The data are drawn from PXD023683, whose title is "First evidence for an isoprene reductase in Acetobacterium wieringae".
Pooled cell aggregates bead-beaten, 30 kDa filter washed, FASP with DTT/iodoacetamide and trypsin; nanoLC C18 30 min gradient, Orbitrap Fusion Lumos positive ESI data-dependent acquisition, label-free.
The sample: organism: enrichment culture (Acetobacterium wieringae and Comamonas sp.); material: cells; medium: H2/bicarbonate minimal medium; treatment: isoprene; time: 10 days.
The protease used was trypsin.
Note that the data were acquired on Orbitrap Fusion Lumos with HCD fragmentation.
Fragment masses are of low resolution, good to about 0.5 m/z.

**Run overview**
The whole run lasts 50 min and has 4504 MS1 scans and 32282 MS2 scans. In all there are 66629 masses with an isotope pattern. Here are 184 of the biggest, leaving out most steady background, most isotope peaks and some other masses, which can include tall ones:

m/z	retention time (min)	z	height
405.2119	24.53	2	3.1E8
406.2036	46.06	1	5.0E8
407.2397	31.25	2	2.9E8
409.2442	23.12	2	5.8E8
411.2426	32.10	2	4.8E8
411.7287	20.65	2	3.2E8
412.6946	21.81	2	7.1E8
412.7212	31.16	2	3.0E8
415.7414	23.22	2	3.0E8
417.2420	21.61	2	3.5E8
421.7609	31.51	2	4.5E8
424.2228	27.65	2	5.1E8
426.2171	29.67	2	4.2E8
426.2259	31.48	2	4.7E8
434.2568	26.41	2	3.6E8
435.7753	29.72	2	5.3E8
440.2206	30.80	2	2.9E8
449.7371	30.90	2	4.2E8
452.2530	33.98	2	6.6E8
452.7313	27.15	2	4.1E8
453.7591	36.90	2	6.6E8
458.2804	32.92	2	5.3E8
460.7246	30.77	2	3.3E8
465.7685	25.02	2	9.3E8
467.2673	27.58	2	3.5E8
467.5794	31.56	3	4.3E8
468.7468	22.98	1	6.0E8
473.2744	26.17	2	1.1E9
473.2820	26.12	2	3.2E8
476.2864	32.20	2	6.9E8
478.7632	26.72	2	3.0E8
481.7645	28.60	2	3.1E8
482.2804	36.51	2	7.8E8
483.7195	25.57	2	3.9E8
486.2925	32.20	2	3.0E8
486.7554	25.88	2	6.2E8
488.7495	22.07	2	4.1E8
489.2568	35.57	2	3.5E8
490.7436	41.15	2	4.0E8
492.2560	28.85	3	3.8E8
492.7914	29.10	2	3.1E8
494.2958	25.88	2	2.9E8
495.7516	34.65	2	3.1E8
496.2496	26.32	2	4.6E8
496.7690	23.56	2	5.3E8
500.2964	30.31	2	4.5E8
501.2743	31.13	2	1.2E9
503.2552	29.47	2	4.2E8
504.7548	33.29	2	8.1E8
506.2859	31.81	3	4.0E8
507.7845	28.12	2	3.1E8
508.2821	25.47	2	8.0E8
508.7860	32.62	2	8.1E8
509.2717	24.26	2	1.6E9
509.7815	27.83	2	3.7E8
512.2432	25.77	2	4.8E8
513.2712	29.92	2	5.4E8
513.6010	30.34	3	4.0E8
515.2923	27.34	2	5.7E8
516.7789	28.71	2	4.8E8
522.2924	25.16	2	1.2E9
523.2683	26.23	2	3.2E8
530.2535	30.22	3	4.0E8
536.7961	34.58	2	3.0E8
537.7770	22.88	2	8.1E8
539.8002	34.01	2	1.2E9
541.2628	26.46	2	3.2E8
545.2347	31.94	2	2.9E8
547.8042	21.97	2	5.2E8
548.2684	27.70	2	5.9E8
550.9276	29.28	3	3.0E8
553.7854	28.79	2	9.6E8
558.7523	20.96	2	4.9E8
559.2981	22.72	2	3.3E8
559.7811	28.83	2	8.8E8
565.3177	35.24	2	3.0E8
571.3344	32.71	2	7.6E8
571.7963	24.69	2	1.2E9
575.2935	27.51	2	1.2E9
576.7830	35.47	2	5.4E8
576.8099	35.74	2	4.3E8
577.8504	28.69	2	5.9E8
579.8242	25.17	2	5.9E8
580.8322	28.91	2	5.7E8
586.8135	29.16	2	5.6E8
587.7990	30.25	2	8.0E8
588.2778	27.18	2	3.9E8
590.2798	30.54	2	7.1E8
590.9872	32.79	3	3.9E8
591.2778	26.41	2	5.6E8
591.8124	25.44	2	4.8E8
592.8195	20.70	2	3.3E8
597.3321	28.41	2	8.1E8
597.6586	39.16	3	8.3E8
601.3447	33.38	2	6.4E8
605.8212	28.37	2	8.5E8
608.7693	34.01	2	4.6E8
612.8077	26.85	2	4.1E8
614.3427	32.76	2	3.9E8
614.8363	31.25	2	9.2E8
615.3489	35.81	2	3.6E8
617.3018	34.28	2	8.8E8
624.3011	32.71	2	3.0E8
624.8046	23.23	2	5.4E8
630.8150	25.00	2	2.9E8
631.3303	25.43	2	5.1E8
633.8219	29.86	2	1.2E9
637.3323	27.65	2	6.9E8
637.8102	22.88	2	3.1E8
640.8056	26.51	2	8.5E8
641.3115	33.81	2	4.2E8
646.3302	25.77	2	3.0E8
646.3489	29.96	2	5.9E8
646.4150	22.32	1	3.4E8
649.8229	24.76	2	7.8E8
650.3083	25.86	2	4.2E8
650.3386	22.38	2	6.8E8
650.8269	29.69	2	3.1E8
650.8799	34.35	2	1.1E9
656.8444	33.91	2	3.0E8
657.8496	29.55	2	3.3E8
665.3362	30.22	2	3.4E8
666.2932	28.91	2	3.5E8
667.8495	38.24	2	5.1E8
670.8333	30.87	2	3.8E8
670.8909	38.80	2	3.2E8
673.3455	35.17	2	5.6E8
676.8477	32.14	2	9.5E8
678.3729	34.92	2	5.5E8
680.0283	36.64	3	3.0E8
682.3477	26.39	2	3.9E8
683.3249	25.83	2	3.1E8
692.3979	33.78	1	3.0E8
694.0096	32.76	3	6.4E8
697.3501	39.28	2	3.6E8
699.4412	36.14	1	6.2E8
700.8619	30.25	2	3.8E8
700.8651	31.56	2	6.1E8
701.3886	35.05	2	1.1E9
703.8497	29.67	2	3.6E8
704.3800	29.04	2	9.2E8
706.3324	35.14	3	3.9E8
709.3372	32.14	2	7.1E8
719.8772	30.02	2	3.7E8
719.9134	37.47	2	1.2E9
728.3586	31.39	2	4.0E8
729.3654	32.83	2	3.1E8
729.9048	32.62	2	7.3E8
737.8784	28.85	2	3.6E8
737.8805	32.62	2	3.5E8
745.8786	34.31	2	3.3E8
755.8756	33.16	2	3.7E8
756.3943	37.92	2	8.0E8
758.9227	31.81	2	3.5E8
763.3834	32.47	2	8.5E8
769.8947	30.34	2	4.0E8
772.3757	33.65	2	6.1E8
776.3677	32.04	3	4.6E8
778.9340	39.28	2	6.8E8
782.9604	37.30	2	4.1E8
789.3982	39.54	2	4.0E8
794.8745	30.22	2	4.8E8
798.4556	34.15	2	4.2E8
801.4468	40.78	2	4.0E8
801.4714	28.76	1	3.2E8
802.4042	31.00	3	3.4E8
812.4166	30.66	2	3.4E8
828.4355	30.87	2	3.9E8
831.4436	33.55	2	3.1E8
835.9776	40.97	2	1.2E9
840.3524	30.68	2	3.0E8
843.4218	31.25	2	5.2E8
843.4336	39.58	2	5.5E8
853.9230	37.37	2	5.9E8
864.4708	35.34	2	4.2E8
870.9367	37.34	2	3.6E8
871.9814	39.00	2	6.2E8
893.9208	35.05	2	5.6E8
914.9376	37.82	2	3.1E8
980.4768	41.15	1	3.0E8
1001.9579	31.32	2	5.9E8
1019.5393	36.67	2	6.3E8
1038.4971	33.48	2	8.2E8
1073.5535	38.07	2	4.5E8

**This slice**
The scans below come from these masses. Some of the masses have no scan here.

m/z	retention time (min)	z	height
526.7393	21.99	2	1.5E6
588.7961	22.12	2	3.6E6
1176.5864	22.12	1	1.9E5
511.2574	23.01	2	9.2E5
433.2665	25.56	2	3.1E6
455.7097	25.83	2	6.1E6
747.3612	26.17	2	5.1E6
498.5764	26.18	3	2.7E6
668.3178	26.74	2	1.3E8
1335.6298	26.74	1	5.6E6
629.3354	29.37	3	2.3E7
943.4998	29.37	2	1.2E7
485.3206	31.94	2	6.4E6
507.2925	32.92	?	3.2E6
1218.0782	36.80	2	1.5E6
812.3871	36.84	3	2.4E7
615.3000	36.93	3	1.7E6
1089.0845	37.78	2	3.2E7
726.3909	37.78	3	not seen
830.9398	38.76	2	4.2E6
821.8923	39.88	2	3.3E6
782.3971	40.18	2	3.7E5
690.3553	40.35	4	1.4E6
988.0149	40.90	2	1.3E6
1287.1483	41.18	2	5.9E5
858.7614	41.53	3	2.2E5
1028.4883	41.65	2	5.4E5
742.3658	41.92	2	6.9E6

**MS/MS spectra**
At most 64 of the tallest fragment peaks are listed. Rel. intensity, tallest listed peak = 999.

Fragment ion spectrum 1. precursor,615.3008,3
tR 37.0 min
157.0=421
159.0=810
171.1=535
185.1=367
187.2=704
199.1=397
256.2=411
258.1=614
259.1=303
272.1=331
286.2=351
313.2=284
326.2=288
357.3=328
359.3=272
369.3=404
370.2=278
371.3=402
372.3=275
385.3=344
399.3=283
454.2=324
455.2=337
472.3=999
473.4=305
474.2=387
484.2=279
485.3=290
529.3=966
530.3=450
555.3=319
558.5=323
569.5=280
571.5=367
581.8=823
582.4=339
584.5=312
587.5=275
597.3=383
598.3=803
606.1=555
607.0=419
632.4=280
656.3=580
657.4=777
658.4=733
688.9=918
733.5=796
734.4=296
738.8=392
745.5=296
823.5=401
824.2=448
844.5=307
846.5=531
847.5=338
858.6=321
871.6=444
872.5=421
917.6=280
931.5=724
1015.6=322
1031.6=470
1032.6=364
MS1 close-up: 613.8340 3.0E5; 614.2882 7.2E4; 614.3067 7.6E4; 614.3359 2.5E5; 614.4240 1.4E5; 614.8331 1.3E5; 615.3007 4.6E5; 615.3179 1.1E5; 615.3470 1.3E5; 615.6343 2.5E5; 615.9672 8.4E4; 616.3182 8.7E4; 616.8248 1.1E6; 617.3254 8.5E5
Peak labels: 688.9 [y11++]; 738.8 [y12++]; 823.5 [y14++]; 581.8 [y15+++]; 199.1 [b2]; 256.2 [b3]; 369.3 [b4]; 555.3 [b6]; 171.1 [a2]
Best hit: TPGIVSDYMDKLDFSR
Confidence: 50%
Alternatives: another sequence or form (prob. 50%)

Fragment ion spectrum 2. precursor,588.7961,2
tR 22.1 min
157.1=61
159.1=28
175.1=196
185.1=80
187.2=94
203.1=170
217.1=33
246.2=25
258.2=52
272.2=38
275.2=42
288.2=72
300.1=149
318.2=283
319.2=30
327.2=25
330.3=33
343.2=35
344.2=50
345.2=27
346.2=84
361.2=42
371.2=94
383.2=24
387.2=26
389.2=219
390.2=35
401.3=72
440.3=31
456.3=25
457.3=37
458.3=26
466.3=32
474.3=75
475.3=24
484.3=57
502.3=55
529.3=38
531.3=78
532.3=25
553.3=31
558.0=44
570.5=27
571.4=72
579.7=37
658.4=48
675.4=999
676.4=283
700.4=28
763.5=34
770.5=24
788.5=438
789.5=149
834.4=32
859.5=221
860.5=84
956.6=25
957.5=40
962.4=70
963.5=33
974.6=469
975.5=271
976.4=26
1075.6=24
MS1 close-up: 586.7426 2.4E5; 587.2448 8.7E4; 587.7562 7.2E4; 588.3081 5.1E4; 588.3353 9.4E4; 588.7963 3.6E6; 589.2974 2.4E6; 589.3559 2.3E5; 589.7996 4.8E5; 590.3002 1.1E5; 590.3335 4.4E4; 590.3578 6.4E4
Peak labels: 275.2 [y2]; 346.2 [y3]; 531.3 [y5]; 675.4 [y7]; 788.5 [y8]; 859.5 [y9]; 974.6 [y10]; 1075.6 [y11]; 203.1 [b2]; 318.2 [b3]; 389.2 [b4]; 502.3 [b5]; 258.2 [y2-NH3]; 456.3 [y4-H2O]; 457.3 [y4-NH3]; 658.4 [y7-NH3]; 770.5 [y8-H2O]; 956.6 [y10-H2O]; 957.5 [y10-NH3]; 185.1 [b2-H2O]; 300.1 [b3-H2O]; 371.2 [b4-H2O]; 484.3 [b5-H2O]; 175.1 [a2]; 361.2 [a4]; 390.2 [b4 isotope]; 532.3 [y5 isotope]; 676.4 [y7 isotope]; 789.5 [y8 isotope]; 860.5 [y9 isotope]; 975.5 [y10 isotope]
Best hit: TTDALSGGQAQK
Confidence: 99%

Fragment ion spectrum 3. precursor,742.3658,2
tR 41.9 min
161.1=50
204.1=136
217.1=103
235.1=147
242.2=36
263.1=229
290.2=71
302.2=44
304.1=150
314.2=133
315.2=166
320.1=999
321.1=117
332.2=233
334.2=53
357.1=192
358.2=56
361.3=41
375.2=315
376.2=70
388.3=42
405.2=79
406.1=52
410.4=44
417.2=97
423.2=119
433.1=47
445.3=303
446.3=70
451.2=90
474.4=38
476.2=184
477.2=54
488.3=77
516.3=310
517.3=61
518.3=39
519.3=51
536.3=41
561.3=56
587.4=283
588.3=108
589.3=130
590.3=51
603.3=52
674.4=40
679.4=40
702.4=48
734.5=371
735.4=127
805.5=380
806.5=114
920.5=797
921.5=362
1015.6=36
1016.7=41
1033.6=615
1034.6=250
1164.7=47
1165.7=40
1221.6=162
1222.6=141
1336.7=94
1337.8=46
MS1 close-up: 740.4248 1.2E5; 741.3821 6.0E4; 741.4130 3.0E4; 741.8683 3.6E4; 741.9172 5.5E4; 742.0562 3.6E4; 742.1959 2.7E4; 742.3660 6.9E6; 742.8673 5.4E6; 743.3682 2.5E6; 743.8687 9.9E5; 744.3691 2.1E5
Peak labels: 204.1 [y2]; 332.2 [y3]; 445.3 [y4]; 516.3 [y5]; 587.4 [y6]; 734.5 [y7]; 805.5 [y8]; 920.5 [y9]; 1033.6 [y10]; 1164.7 [y11]; 1221.6 [y12]; 1336.7 [y13]; 263.1 [b2]; 320.1 [b3]; 451.2 [b4]; 679.4 [b6]; 314.2 [y3-H2O]; 315.2 [y3-NH3]; 1015.6 [y10-H2O]; 1016.7 [y10-NH3]; 302.2 [b3-H2O]; 433.1 [b4-H2O]; 235.1 [a2]; 423.2 [a4]; 536.3 [a5]; 446.3 [y4 isotope]; 588.3 [y6 isotope]; 735.4 [y7 isotope]; 806.5 [y8 isotope]; 921.5 [y9 isotope]; 1034.6 [y10 isotope]; 1165.7 [y11 isotope]; 1222.6 [y12 isotope]
Best hit: FDGMLDAFAALQGK
Confidence: 99%

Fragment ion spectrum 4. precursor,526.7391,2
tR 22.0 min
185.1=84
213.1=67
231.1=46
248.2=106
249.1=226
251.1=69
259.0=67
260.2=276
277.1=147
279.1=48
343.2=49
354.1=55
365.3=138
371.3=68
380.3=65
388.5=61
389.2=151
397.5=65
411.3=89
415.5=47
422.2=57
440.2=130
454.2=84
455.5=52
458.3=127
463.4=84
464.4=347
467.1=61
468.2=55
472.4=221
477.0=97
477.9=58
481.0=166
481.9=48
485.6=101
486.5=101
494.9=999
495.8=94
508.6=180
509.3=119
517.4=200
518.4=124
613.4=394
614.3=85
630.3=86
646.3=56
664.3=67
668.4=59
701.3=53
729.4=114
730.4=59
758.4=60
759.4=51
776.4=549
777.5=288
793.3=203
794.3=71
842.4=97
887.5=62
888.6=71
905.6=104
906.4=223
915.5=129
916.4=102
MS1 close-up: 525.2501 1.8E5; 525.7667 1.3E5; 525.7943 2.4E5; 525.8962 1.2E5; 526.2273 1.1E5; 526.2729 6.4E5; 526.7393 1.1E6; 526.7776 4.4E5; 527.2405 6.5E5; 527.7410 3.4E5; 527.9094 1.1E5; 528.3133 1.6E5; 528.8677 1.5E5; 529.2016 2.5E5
Peak labels: 260.2 [y2]; 389.2 [y3]; 613.4 [y5]; 776.4 [y6]; 905.6 [y7]; 277.1 [b2]; 440.2 [b3]; 664.3 [b5]; 793.3 [b6]; 906.4 [b7]; 371.3 [y3-H2O]; 758.4 [y6-H2O]; 887.5 [y7-H2O]; 259.0 [b2-H2O]; 422.2 [b3-H2O]; 509.3 [b4-H2O]; 646.3 [b5-H2O]; 249.1 [a2]; 614.3 [y5 isotope]; 777.5 [y6 isotope]; 794.3 [b6 isotope]
Best hit: M(ox)EYSHEIK
Confidence: 99%

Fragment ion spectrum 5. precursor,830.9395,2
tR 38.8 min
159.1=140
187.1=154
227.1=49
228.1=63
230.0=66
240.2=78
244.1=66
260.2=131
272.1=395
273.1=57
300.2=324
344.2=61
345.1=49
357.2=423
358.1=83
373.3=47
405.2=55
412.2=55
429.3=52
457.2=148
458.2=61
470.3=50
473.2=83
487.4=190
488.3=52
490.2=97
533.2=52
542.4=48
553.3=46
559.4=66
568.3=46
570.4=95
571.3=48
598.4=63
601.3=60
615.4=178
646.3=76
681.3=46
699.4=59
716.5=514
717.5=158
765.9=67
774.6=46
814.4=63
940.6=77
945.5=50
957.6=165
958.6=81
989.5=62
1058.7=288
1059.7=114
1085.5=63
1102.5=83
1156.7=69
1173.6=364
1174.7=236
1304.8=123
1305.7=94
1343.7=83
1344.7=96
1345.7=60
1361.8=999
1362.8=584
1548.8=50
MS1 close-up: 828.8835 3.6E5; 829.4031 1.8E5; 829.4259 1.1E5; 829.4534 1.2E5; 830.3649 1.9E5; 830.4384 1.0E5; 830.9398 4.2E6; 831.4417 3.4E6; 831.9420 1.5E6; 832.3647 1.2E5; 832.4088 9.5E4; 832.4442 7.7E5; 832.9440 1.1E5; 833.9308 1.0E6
Peak labels: 260.2 [y2]; 373.3 [y3]; 487.4 [y4]; 615.4 [y5]; 716.5 [y6]; 957.6 [y8]; 1058.7 [y9]; 1173.6 [y10]; 1304.8 [y11]; 1361.8 [y12]; 681.3 [y12++]; 774.6 [y13++]; 300.2 [b2]; 357.2 [b3]; 945.5 [b8]; 598.4 [y5-NH3]; 699.4 [y6-NH3]; 940.6 [y8-NH3]; 1343.7 [y12-H2O]; 1344.7 [y12-NH3]; 814.4 [b7-H2O]; 272.1 [a2]; 159.1 [immonium W]; 358.1 [b3 isotope]; 717.5 [y6 isotope]; 958.6 [y8 isotope]; 1059.7 [y9 isotope]; 1305.7 [y11 isotope]; 1345.7 [y12-NH3 isotope]; 1362.8 [y12 isotope]
Best hit: LWGMDTQITQNIIK
Confidence: 99%

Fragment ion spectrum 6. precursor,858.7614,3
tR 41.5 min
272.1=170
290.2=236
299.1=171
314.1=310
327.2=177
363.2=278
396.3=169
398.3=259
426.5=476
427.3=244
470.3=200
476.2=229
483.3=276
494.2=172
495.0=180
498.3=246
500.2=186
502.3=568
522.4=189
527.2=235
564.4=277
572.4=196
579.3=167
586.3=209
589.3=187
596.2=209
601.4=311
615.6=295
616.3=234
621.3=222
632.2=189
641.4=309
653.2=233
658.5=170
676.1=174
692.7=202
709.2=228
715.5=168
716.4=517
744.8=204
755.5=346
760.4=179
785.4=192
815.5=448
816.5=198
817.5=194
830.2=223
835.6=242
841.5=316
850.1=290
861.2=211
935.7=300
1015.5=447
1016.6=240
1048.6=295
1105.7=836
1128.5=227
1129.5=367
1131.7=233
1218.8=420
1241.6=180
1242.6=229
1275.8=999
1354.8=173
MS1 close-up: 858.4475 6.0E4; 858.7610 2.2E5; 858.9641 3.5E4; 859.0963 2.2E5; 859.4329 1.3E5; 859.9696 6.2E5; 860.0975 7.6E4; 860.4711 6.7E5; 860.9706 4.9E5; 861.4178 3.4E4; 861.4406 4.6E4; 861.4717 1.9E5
Peak labels: 290.2 [y2]; 502.3 [y4]; 716.4 [y6]; 815.5 [y7]; 1015.5 [y9]; 615.6 [y11++]; 314.1 [b3]; 498.3 [b5]; 272.1 [y2-H2O]; 470.3 [a5]; 816.5 [y7 isotope]; 1016.6 [y9 isotope]
Best hit: NAQIASEFLQENVDSLVTIPN(deam)DR
Confidence: 85%
Alternatives: another sequence or form (prob. 15%)

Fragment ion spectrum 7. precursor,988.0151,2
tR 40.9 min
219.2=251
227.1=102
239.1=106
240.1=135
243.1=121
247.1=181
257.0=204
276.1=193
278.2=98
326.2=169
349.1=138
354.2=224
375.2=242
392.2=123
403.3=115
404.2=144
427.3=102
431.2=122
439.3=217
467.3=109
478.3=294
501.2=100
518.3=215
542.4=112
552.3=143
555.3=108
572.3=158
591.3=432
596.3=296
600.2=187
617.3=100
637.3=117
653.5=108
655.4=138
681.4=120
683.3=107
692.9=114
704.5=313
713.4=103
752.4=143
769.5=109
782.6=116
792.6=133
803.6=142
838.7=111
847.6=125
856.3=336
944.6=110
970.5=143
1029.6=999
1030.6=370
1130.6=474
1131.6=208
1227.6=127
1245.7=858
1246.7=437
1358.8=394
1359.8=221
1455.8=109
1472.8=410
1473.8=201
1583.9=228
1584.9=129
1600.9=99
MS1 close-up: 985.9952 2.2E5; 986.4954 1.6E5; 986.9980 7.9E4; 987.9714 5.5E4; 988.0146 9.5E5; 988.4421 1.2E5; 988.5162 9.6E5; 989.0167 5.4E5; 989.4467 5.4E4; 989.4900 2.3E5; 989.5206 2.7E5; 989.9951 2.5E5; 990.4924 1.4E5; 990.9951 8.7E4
Peak labels: 278.2 [y2]; 349.1 [y3]; 478.3 [y4]; 591.3 [y5]; 704.5 [y6]; 803.6 [y7]; 1029.6 [y9]; 1130.6 [y10]; 1245.7 [y11]; 1358.8 [y12]; 1472.8 [y13]; 1600.9 [y14]; 247.1 [b2]; 375.2 [b3]; 617.3 [b5]; 1455.8 [y13-NH3]; 600.2 [b5-NH3]; 713.4 [b6-NH3]; 219.2 [a2]; 1030.6 [y9 isotope]; 1131.6 [y10 isotope]; 1246.7 [y11 isotope]; 1359.8 [y12 isotope]; 1473.8 [y13 isotope]
Best hit: VFQQNLDTPEVIIEAMK
Confidence: 99%

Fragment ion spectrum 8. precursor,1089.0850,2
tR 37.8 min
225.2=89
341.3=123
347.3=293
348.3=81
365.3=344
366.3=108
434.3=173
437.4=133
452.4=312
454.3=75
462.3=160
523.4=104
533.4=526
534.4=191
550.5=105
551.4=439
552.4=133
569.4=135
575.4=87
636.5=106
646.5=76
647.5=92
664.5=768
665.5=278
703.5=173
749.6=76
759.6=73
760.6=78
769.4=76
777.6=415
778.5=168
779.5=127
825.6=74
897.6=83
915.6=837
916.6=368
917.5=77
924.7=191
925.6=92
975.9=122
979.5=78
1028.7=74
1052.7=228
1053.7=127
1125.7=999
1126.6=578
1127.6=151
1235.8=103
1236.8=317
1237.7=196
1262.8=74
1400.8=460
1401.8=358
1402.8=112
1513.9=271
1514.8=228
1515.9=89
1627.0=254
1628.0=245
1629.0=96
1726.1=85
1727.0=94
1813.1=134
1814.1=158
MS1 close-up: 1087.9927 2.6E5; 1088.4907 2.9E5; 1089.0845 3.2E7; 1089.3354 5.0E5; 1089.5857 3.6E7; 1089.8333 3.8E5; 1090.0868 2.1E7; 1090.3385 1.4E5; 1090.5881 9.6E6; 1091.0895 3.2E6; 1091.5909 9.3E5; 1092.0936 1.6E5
Peak labels: 462.3 [y4]; 575.4 [y5]; 703.5 [y6]; 915.6 [y8]; 1028.7 [y9]; 1125.7 [y10]; 1400.8 [y12]; 1513.9 [y13]; 1627.0 [y14]; 1726.1 [y15]; 1813.1 [y16]; 975.9 [y17++]; 365.3 [b3]; 452.4 [b4]; 551.4 [b5]; 664.5 [b6]; 777.6 [b7]; 924.7 [b8]; 1052.7 [b9]; 1262.8 [b11]; 897.6 [y8-H2O]; 1235.8 [y11-H2O]; 1236.8 [y11-NH3]; 434.3 [b4-H2O]; 533.4 [b5-H2O]; 646.5 [b6-H2O]; 647.5 [b6-NH3]; 759.6 [b7-H2O]; 760.6 [b7-NH3]; 523.4 [a5]; 636.5 [a6]; 749.6 [a7]; 347.3 [y3 or b3-H2O]; 366.3 [b3 isotope]; 552.4 [b5 isotope]; 665.5 [b6 isotope]; 778.5 [b7 isotope]; 916.6 [y8 isotope]; 925.6 [b8 isotope]; 1053.7 [b9 isotope]; 1126.6 [y10 isotope]; 1237.7 [y11-NH3 isotope]; 1401.8 [y12 isotope]; 1514.8 [y13 isotope]; 1628.0 [y14 isotope]; 1727.0 [y15 isotope]
Best hit: NIHSVLIFQPLPDQIDAEK
Confidence: 99%

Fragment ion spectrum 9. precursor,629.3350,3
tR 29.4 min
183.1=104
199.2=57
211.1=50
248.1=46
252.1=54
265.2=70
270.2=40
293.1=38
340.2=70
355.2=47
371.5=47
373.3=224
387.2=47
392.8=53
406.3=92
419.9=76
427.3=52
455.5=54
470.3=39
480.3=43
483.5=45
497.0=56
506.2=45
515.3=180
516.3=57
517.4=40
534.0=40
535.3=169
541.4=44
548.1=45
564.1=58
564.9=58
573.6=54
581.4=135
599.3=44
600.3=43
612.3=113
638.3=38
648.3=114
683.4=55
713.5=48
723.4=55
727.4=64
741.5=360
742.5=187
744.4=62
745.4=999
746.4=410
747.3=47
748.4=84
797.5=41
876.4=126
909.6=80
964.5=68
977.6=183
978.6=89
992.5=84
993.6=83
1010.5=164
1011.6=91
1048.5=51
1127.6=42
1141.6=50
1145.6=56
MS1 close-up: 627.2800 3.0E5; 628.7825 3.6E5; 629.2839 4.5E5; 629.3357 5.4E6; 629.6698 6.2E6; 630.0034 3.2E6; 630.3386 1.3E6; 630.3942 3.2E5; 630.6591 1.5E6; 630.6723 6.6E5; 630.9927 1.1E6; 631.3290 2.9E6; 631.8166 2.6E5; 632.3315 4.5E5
Peak labels: 248.1 [y2]; 406.3 [y4]; 535.3 [y5]; 648.3 [y6]; 745.4 [y7]; 373.3 [y7++]; 876.4 [y8]; 977.6 [y9]; 1048.5 [y10]; 1145.6 [y11]; 355.2 [b3]; 541.4 [b5]; 612.3 [b6]; 741.5 [b7]; 909.6 [b9]; 455.5 [b9++]; 1010.5 [b10]; 1141.6 [b11]; 727.4 [y7-H2O]; 1127.6 [y11-H2O]; 723.4 [b7-H2O]; 992.5 [b10-H2O]; 199.2 [a2]; 713.5 [a7]; 742.5 [b7 isotope]; 746.4 [y7 isotope]; 978.6 [y9 isotope]; 1011.6 [b10 isotope]
Best hit: ILKGEAEPATMPIESATK
Confidence: 99%

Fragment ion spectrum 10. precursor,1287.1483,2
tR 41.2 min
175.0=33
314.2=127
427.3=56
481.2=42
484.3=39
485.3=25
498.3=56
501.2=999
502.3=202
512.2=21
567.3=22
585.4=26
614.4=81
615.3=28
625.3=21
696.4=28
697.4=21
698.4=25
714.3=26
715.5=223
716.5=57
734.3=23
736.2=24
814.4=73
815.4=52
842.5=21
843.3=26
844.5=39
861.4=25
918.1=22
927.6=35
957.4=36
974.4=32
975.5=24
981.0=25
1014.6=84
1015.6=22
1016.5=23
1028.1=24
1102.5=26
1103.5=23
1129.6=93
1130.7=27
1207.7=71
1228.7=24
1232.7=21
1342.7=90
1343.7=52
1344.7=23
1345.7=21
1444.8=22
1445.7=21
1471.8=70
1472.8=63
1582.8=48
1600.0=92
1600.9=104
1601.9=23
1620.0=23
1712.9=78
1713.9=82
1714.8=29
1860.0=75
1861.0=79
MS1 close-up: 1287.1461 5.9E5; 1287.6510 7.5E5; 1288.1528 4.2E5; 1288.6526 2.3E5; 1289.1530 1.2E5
Peak labels: 175.0 [y1]; 501.2 [y4]; 614.4 [y5]; 715.5 [y6]; 814.4 [y7]; 927.6 [y8]; 1014.6 [y9]; 1129.6 [y10]; 1228.7 [y11]; 1342.7 [y12]; 1471.8 [y13]; 1600.0 [y14]; 1712.9 [y15]; 1860.0 [y16]; 314.2 [b3]; 427.3 [b4]; 498.3 [b5]; 585.4 [b6]; 714.3 [b7]; 861.4 [b8]; 974.4 [b9]; 1102.5 [b10]; 1345.7 [b12]; 1444.8 [b13]; 484.3 [y4-NH3]; 698.4 [y6-NH3]; 1582.8 [y14-NH3]; 481.2 [b5-NH3]; 567.3 [b6-H2O]; 696.4 [b7-H2O]; 843.3 [b8-H2O]; 844.5 [b8-NH3]; 957.4 [b9-NH3]; 502.3 [y4 isotope]; 615.3 [y5 isotope]; 716.5 [y6 isotope]; 975.5 [b9 isotope]; 1015.6 [y9 isotope]; 1343.7 [y12 isotope]; 1445.7 [b13 isotope]; 1472.8 [y13 isotope]; 1600.9 [y14 isotope]; 1713.9 [y15 isotope]; 1861.0 [y16 isotope]
Best hit: NAQIASEFLQENVDSLVTIPNDR
Confidence: 99%

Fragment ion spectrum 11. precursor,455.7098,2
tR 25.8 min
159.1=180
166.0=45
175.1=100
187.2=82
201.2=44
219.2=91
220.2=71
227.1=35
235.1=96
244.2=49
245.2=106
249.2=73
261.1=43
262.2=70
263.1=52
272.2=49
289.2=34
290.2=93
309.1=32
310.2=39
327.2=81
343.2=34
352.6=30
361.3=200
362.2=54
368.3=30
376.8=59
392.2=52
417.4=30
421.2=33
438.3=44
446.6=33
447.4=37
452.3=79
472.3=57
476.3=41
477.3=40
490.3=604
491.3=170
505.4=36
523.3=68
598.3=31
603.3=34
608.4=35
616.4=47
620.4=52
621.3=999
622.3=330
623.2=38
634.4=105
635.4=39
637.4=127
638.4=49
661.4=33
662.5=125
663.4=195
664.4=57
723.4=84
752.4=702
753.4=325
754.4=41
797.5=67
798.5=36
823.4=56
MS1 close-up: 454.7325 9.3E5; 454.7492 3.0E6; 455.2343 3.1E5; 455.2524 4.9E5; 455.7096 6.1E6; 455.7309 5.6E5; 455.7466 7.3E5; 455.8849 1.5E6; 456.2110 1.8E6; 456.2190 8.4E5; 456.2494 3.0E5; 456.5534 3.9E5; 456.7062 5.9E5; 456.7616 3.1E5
Peak labels: 175.1 [y1]; 361.3 [y3]; 490.3 [y4]; 621.3 [y5]; 752.4 [y6]; 823.4 [y7]; 159.1 [b2]; 290.2 [b3]; 421.2 [b4]; 244.2 [y2-H2O]; 245.2 [y2-NH3]; 343.2 [y3-H2O]; 472.3 [y4-H2O]; 603.3 [y5-H2O]; 272.2 [b3-H2O]; 362.2 [y3 isotope]; 491.3 [y4 isotope]; 622.3 [y5 isotope]; 753.4 [y6 isotope]
Best hit: SAMMEVSR
Confidence: 99%

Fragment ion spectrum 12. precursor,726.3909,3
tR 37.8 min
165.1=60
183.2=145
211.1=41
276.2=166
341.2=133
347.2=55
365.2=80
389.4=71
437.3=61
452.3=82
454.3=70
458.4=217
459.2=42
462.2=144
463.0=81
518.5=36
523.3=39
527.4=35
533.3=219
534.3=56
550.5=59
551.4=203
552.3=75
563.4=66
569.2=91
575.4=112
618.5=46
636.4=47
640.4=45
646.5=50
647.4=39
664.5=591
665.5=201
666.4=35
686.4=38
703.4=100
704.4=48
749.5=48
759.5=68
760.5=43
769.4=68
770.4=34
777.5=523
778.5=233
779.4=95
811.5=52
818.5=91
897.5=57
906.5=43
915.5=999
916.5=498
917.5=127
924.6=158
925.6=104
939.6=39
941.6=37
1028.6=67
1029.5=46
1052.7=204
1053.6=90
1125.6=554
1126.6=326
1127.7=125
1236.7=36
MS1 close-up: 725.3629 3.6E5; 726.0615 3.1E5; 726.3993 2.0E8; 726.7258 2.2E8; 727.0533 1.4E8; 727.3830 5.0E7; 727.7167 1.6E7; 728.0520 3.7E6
Same neutral mass as scan 8, in a different charge state and at about the same time. The peaks in common include scan 8's b7, b8, b9, y4, y6, y8, y9 and y10.
Peak labels: 276.2 [y2]; 462.2 [y4]; 703.4 [y6]; 818.5 [y7]; 915.5 [y8]; 458.4 [y8++]; 1028.6 [y9]; 1125.6 [y10]; 563.4 [y10++]; 365.2 [b3]; 183.2 [b3++]; 452.3 [b4]; 551.4 [b5]; 664.5 [b6]; 777.5 [b7]; 389.4 [b7++]; 924.6 [b8]; 1052.7 [b9]; 686.4 [y6-NH3]; 897.5 [y8-H2O]; 1236.7 [y11-NH3]; 211.1 [b2-NH3]; 533.3 [b5-H2O]; 646.5 [b6-H2O]; 759.5 [b7-H2O]; 906.5 [b8-H2O]; 523.3 [a5]; 636.4 [a6]; 575.4 [y5 or b10++]; 552.3 [b5 isotope]; 665.5 [b6 isotope]; 704.4 [y6 isotope]; 778.5 [b7 isotope]; 916.5 [y8 isotope]; 925.6 [b8 isotope]; 1029.5 [y9 isotope]; 1053.6 [b9 isotope]; 1126.6 [y10 isotope]
Best hit: NIHSVLIFQPLPDQIDAEK
Confidence: 99%

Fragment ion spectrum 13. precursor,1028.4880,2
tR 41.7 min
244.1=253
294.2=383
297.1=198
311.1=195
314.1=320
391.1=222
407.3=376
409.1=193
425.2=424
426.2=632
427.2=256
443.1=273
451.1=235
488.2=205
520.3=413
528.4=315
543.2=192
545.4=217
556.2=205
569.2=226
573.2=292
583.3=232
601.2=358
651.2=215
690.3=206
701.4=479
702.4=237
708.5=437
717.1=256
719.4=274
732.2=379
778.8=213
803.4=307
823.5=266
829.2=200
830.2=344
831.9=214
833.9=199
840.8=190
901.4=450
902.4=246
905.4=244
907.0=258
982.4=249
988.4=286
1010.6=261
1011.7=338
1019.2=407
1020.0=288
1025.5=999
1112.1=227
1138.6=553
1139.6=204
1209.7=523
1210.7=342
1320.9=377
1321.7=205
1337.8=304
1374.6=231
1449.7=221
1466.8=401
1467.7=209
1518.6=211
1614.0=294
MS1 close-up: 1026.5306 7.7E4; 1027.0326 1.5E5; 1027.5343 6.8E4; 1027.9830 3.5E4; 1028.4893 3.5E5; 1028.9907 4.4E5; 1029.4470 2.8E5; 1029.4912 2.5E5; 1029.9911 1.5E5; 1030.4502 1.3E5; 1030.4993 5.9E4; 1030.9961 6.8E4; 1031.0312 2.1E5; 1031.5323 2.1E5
Peak labels: 294.2 [y2]; 407.3 [y3]; 520.3 [y4]; 708.5 [y6]; 823.5 [y7]; 1025.5 [y9]; 1138.6 [y10]; 1209.7 [y11]; 1337.8 [y12]; 1466.8 [y13]; 314.1 [b3]; 443.1 [b4]; 719.4 [b6]; 1449.7 [y13-NH3]; 297.1 [b3-NH3]; 425.2 [b4-H2O]; 426.2 [b4-NH3]; 573.2 [b5-NH3]; 701.4 [b6-H2O]; 901.4 [b8-NH3]; 1518.6 [b14-H2O]; 1019.2 [precursor-H2O++]; 427.2 [b4-NH3 isotope]; 702.4 [b6-H2O isotope]; 902.4 [b8-NH3 isotope]; 1139.6 [y10 isotope]; 1210.7 [y11 isotope]; 1467.7 [y13 isotope]
Best hit: QANEFEQALSDDGMIIFK
Confidence: 99%

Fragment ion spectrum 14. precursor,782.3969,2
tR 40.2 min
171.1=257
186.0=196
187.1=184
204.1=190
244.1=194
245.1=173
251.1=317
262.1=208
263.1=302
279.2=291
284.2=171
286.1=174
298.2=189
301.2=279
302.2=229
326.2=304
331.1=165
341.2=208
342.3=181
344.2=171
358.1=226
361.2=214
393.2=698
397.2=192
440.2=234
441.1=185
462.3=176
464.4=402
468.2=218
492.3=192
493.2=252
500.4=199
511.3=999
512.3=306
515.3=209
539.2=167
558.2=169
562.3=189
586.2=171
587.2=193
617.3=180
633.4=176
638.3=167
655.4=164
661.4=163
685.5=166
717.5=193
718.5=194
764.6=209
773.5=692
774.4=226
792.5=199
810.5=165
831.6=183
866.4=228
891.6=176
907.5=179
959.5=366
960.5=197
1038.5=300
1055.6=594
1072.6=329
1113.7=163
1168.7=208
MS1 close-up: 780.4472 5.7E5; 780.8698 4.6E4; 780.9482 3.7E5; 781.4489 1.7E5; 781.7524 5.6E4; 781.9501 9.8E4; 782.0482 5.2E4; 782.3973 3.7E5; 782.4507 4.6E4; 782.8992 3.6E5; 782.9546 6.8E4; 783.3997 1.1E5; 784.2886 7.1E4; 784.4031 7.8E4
Peak labels: 263.1 [y2]; 959.5 [y9]; 1072.6 [y10]; 279.2 [b2]; 393.2 [b3]; 492.3 [b4]; 1055.6 [y10-NH3]; 587.2 [b5-H2O]; 251.1 [a2]; 960.5 [y9 isotope]
Best hit: MFNVLGEPIDGKPF
Confidence: 90%

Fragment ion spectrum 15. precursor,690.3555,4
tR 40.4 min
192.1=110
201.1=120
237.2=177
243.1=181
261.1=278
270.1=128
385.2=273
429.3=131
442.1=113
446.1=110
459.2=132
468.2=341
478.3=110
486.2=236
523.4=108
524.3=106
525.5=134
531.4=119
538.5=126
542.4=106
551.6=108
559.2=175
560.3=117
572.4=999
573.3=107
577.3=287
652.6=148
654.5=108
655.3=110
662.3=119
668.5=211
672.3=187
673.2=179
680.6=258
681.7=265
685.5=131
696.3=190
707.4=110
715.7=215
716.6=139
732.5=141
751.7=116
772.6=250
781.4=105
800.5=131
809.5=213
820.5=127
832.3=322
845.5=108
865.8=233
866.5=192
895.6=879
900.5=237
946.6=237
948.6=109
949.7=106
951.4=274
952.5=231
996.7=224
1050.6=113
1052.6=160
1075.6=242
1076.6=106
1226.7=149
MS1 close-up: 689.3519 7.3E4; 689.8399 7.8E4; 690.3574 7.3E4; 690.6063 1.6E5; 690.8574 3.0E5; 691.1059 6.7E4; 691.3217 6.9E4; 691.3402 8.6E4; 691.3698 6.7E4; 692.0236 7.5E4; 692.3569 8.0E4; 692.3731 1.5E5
Peak labels: 732.5 [y6]; 845.5 [y7]; 946.6 [y8]; 1075.6 [y9]; 538.5 [y9++]; 680.6 [y12++]; 715.7 [y13++]; 772.6 [y14++]; 900.5 [y17++]; 832.3 [y24+++]; 237.2 [a2]; 1076.6 [y9 isotope]
Best hit: YTDEGASHVAAIIAGNLETLNEVSKR
Confidence: 90%

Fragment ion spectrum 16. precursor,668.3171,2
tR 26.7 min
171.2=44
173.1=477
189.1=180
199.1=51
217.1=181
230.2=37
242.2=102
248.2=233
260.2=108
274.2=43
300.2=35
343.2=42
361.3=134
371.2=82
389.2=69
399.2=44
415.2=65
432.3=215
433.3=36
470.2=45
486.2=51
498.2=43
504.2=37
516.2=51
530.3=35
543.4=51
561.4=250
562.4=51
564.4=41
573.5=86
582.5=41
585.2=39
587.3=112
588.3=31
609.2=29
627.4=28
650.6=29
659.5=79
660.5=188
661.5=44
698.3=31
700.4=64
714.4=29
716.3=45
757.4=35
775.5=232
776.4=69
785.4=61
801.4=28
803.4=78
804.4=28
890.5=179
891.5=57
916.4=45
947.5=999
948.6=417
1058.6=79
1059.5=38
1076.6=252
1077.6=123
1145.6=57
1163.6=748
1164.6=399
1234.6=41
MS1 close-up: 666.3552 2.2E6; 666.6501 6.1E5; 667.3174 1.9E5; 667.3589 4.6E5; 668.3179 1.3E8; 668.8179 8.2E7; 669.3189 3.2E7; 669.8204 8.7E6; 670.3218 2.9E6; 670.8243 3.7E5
Peak labels: 248.2 [y2]; 361.3 [y3]; 432.3 [y4]; 561.4 [y5]; 660.5 [y6]; 775.5 [y7]; 890.5 [y8]; 947.5 [y9]; 1076.6 [y10]; 1163.6 [y11]; 582.5 [y11++]; 1234.6 [y12]; 173.1 [b2]; 260.2 [b3]; 389.2 [b4]; 230.2 [y2-H2O]; 343.2 [y3-H2O]; 1058.6 [y10-H2O]; 1145.6 [y11-H2O]; 573.5 [y11-H2O++]; 242.2 [b3-H2O]; 371.2 [b4-H2O]; 659.5 [precursor-H2O++]; 433.3 [y4 isotope]; 562.4 [y5 isotope]; 661.5 [y6 isotope]; 776.4 [y7 isotope]; 891.5 [y8 isotope]; 948.6 [y9 isotope]; 1077.6 [y10 isotope]; 1164.6 [y11 isotope]
Best hit: TASEGDDVEAITK
Confidence: 99%

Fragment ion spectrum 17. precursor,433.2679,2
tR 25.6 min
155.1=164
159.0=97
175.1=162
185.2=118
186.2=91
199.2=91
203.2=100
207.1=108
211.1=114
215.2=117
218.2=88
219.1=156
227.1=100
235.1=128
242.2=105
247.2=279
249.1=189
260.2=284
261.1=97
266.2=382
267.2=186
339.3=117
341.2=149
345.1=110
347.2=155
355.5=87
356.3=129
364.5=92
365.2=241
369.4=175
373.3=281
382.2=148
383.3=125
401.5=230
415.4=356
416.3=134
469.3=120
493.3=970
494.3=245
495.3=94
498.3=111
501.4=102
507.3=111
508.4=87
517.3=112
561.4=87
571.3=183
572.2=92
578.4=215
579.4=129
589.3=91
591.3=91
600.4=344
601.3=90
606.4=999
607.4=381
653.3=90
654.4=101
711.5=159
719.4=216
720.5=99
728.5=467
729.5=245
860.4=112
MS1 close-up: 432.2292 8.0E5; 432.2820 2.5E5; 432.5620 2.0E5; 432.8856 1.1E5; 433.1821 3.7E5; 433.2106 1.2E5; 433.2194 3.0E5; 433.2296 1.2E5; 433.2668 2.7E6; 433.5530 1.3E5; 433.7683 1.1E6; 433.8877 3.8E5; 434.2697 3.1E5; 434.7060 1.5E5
Peak labels: 260.2 [y2]; 373.3 [y3]; 501.4 [y4]; 600.4 [y5]; 728.5 [y6]; 266.2 [b2]; 365.2 [b3]; 493.3 [b4]; 606.4 [b5]; 719.4 [b6]; 242.2 [y2-H2O]; 356.3 [y3-NH3]; 711.5 [y6-NH3]; 249.1 [b2-NH3]; 347.2 [b3-H2O]; 589.3 [b5-NH3]; 494.3 [b4 isotope]; 601.3 [y5 isotope]; 607.4 [b5 isotope]; 720.5 [b6 isotope]; 729.5 [y6 isotope]
Best hit: HQVQLLK
Confidence: 95%

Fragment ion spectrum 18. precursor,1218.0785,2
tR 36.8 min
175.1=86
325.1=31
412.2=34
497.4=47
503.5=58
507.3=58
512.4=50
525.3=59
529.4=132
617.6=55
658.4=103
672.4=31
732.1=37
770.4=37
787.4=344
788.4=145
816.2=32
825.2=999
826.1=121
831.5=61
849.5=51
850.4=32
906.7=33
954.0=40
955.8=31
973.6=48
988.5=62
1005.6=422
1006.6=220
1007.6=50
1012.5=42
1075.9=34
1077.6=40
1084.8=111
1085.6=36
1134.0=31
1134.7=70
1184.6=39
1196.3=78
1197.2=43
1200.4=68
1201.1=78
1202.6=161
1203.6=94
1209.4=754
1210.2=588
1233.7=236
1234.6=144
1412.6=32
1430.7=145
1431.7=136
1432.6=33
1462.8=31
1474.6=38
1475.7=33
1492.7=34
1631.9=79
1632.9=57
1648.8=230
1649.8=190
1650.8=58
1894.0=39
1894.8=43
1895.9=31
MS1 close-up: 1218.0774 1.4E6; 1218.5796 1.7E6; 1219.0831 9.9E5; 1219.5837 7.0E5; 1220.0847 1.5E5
Peak labels: 175.1 [y1]; 529.4 [y4]; 658.4 [y5]; 1005.6 [y8]; 1233.7 [y10]; 1462.8 [y12]; 732.1 [y12++]; 825.2 [y14++]; 1012.5 [y17++]; 1084.8 [y19++]; 325.1 [b4]; 412.2 [b5]; 525.3 [b6]; 672.4 [b7]; 973.6 [b10]; 1202.6 [b12]; 1430.7 [b14]; 512.4 [y4-NH3]; 988.5 [y8-NH3]; 1894.0 [y16-NH3]; 507.3 [b6-H2O]; 1184.6 [b12-H2O]; 1412.6 [b14-H2O]; 497.4 [a6]; 787.4 [y6 or b8]; 1648.8 [y14 or b16]; 1209.4 [precursor-H2O++]; 1006.6 [y8 isotope]; 1203.6 [b12 isotope]; 1234.6 [y10 isotope]; 1431.7 [b14 isotope]; 1894.8 [y16-NH3 isotope]
Best hit: APVGSIFDGENDLDAFEEPTRR
Confidence: 99%

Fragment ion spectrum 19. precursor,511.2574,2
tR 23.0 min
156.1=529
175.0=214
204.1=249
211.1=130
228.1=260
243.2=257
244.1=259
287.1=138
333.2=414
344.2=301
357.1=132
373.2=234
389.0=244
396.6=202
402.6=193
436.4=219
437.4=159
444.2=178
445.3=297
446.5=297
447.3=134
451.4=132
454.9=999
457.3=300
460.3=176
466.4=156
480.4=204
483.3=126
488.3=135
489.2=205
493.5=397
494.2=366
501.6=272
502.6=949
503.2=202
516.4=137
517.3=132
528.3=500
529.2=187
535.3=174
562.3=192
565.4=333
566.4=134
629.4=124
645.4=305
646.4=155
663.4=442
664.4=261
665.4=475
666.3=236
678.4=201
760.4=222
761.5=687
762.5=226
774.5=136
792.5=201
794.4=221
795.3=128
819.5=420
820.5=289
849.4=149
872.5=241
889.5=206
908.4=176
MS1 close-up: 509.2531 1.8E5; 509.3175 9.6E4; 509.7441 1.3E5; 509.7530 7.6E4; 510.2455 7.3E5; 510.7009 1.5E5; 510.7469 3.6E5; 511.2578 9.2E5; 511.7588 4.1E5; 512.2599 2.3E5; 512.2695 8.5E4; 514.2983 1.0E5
Peak labels: 156.1 [y1]; 243.2 [y2]; 344.2 [y3]; 457.3 [y4]; 528.3 [y5]; 665.4 [y6]; 333.2 [y6++]; 794.4 [y7]; 908.4 [y8]; 454.9 [y8++]; 228.1 [b2]; 357.1 [b3]; 494.2 [b4]; 565.4 [b5]; 678.4 [b6]; 211.1 [b2-NH3]; 761.5 [b7-H2O]; 849.4 [b8-NH3]; 502.6 [precursor-H2O++]; 529.2 [y5 isotope]; 566.4 [b5 isotope]; 666.3 [y6 isotope]; 762.5 [b7-H2O isotope]; 795.3 [y7 isotope]
Best hit: INEHAITSH
Confidence: 99%

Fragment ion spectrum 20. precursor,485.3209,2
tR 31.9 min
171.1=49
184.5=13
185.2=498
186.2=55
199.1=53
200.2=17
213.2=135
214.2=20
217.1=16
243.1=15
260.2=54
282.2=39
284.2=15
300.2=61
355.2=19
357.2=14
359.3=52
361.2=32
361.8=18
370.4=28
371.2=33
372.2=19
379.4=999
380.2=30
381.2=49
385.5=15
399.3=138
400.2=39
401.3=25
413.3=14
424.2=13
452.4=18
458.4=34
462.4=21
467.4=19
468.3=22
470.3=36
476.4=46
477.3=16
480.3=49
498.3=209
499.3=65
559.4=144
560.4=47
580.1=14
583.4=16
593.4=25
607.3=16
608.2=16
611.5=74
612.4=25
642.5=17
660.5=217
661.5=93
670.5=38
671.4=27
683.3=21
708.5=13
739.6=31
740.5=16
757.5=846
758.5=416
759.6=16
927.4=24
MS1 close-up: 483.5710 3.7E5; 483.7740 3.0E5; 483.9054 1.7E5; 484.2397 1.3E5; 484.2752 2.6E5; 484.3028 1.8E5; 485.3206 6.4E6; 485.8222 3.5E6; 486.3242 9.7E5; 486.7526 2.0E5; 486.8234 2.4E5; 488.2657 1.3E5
Peak labels: 260.2 [y2]; 359.3 [y3]; 458.4 [y4]; 559.4 [y5]; 660.5 [y6]; 757.5 [y7]; 379.4 [y7++]; 213.2 [b2]; 611.5 [b6]; 739.6 [y7-H2O]; 593.4 [b6-H2O]; 185.2 [a2]; 282.2 [a3]; 476.4 [precursor-H2O++]; 560.4 [y5 isotope]; 612.4 [b6 isotope]; 661.5 [y6 isotope]; 758.5 [y7 isotope]
Best hit: VIPTTVVIK
Confidence: 99%

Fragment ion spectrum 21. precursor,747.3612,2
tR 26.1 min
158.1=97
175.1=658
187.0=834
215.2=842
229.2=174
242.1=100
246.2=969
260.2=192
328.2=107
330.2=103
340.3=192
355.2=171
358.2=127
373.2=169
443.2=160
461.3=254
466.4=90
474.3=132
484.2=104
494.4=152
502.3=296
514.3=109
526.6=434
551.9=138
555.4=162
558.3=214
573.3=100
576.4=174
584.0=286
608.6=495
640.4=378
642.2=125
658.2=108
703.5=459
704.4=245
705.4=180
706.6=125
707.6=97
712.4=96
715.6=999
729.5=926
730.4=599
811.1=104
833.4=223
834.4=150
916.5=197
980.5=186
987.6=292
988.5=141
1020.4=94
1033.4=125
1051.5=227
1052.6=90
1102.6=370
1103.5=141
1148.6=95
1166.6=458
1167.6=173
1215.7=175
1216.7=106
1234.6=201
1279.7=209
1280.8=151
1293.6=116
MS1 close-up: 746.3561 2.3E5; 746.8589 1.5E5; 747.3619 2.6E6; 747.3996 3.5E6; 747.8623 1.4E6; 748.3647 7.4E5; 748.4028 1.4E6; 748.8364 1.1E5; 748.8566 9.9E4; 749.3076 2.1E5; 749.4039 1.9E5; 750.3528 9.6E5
Peak labels: 260.2 [y2]; 461.3 [y4]; 576.4 [y5]; 704.4 [y6]; 833.4 [y7]; 980.5 [y8]; 1051.5 [y9]; 526.6 [y9++]; 1166.6 [y10]; 584.0 [y10++]; 1279.7 [y11]; 640.4 [y11++]; 215.2 [b2]; 328.2 [b3]; 443.2 [b4]; 514.3 [b5]; 1033.4 [b9]; 1234.6 [b11]; 558.3 [y5-H2O]; 1148.6 [y10-H2O]; 1102.6 [b10-H2O]; 187.0 [a2]; 834.4 [y7 isotope]; 1052.6 [y9 isotope]; 1167.6 [y10 isotope]; 1280.8 [y11 isotope]
Best hit: DVLDAM(ox)EKDSNIK
Confidence: 99%

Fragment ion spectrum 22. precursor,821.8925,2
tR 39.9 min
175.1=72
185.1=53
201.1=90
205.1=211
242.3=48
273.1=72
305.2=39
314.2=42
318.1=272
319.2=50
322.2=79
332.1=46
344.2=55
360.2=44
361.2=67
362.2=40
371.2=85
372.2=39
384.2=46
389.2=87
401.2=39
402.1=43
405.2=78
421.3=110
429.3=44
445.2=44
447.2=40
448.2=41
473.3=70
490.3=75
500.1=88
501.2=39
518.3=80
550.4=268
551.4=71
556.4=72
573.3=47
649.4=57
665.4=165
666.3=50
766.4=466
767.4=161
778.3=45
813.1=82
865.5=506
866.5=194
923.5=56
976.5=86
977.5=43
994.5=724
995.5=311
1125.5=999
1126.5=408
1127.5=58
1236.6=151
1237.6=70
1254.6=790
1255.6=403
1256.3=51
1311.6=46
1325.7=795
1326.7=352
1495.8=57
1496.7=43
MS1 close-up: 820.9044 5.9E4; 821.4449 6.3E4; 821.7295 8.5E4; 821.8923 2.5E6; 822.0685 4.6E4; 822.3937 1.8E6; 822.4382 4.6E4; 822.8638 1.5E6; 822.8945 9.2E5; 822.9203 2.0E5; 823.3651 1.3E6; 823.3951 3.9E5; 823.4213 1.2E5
Peak labels: 175.1 [y1]; 322.2 [y2]; 421.3 [y3]; 550.4 [y4]; 665.4 [y5]; 766.4 [y6]; 865.5 [y7]; 994.5 [y8]; 1125.5 [y9]; 1254.6 [y10]; 1325.7 [y11]; 1495.8 [y13]; 205.1 [b2]; 318.1 [b3]; 389.2 [b4]; 518.3 [b5]; 649.4 [b6]; 778.3 [b7]; 305.2 [y2-NH3]; 976.5 [y8-H2O]; 1236.6 [y10-H2O]; 371.2 [b4-H2O]; 361.2 [a4]; 490.3 [a5]; 813.1 [precursor-H2O++]; 551.4 [y4 isotope]; 666.3 [y5 isotope]; 767.4 [y6 isotope]; 866.5 [y7 isotope]; 995.5 [y8 isotope]; 1126.5 [y9 isotope]; 1255.6 [y10 isotope]; 1326.7 [y11 isotope]; 1496.7 [y13 isotope]
Best hit: FGLAEMEVTDEVFR
Confidence: 99%

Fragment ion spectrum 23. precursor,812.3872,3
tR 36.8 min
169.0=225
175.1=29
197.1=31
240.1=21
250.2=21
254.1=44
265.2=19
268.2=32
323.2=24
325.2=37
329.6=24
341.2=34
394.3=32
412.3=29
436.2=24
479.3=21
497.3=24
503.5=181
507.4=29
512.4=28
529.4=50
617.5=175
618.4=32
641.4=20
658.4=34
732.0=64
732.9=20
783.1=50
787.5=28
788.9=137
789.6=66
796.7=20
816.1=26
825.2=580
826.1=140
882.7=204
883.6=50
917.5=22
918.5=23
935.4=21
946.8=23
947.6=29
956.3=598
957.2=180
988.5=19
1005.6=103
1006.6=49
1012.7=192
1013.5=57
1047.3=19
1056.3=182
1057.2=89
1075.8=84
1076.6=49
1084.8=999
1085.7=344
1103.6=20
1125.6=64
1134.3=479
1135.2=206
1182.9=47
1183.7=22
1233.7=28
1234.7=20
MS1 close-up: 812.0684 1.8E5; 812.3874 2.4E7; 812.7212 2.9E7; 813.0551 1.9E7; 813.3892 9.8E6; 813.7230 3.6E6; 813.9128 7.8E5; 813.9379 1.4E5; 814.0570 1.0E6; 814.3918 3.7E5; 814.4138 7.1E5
Same neutral mass as scan 18, at another charge and at about the same time. Recurring here: that scan's b5, y1, y4, y8, y10, y12++, y17++ and y19++.
Peak labels: 175.1 [y1]; 529.4 [y4]; 1005.6 [y8]; 503.5 [y8++]; 1233.7 [y10]; 617.5 [y10++]; 732.0 [y12++]; 882.7 [y15++]; 956.3 [y16++]; 1012.7 [y17++]; 1056.3 [y18++]; 1084.8 [y19++]; 1134.3 [y20++]; 1182.9 [y21++]; 788.9 [y21+++]; 169.0 [b2]; 268.2 [b3]; 325.2 [b4]; 412.3 [b5]; 512.4 [y4-NH3]; 917.5 [y7-NH3]; 1075.8 [y19-H2O++]; 250.2 [b3-H2O]; 507.4 [b6-H2O]; 825.2 [y14++ or b16++]; 1006.6 [y8 isotope]; 1234.7 [y10 isotope]
Best hit: APVGSIFDGENDLDAFEEPTRR
Confidence: 99%

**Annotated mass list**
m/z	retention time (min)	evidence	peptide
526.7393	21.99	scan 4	M(ox)EYSHEIK
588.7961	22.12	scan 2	TTDALSGGQAQK
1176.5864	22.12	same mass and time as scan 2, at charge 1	TTDALSGGQAQK
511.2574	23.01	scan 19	INEHAITSH
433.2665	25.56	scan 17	HQVQLLK
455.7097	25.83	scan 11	SAMMEVSR
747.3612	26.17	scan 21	DVLDAM(ox)EKDSNIK
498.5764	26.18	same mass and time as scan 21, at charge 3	DVLDAM(ox)EKDSNIK
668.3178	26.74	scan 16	TASEGDDVEAITK
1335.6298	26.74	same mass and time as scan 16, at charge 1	TASEGDDVEAITK
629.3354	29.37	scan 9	ILKGEAEPATMPIESATK
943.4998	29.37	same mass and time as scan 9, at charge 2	ILKGEAEPATMPIESATK
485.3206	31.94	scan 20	VIPTTVVIK
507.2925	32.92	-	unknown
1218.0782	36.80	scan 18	APVGSIFDGENDLDAFEEPTRR
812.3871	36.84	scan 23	APVGSIFDGENDLDAFEEPTRR
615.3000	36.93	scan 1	TPGIVSDYMDKLDFSR (uncertain)
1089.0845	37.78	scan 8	NIHSVLIFQPLPDQIDAEK
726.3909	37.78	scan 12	NIHSVLIFQPLPDQIDAEK
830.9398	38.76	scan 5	LWGMDTQITQNIIK
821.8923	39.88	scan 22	FGLAEMEVTDEVFR
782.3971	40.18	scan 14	MFNVLGEPIDGKPF
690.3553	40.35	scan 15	YTDEGASHVAAIIAGNLETLNEVSKR
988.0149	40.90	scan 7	VFQQNLDTPEVIIEAMK
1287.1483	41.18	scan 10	NAQIASEFLQENVDSLVTIPNDR
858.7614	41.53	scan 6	NAQIASEFLQENVDSLVTIPN(deam)DR
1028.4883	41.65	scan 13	QANEFEQALSDDGMIIFK
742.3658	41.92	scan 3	FDGMLDAFAALQGK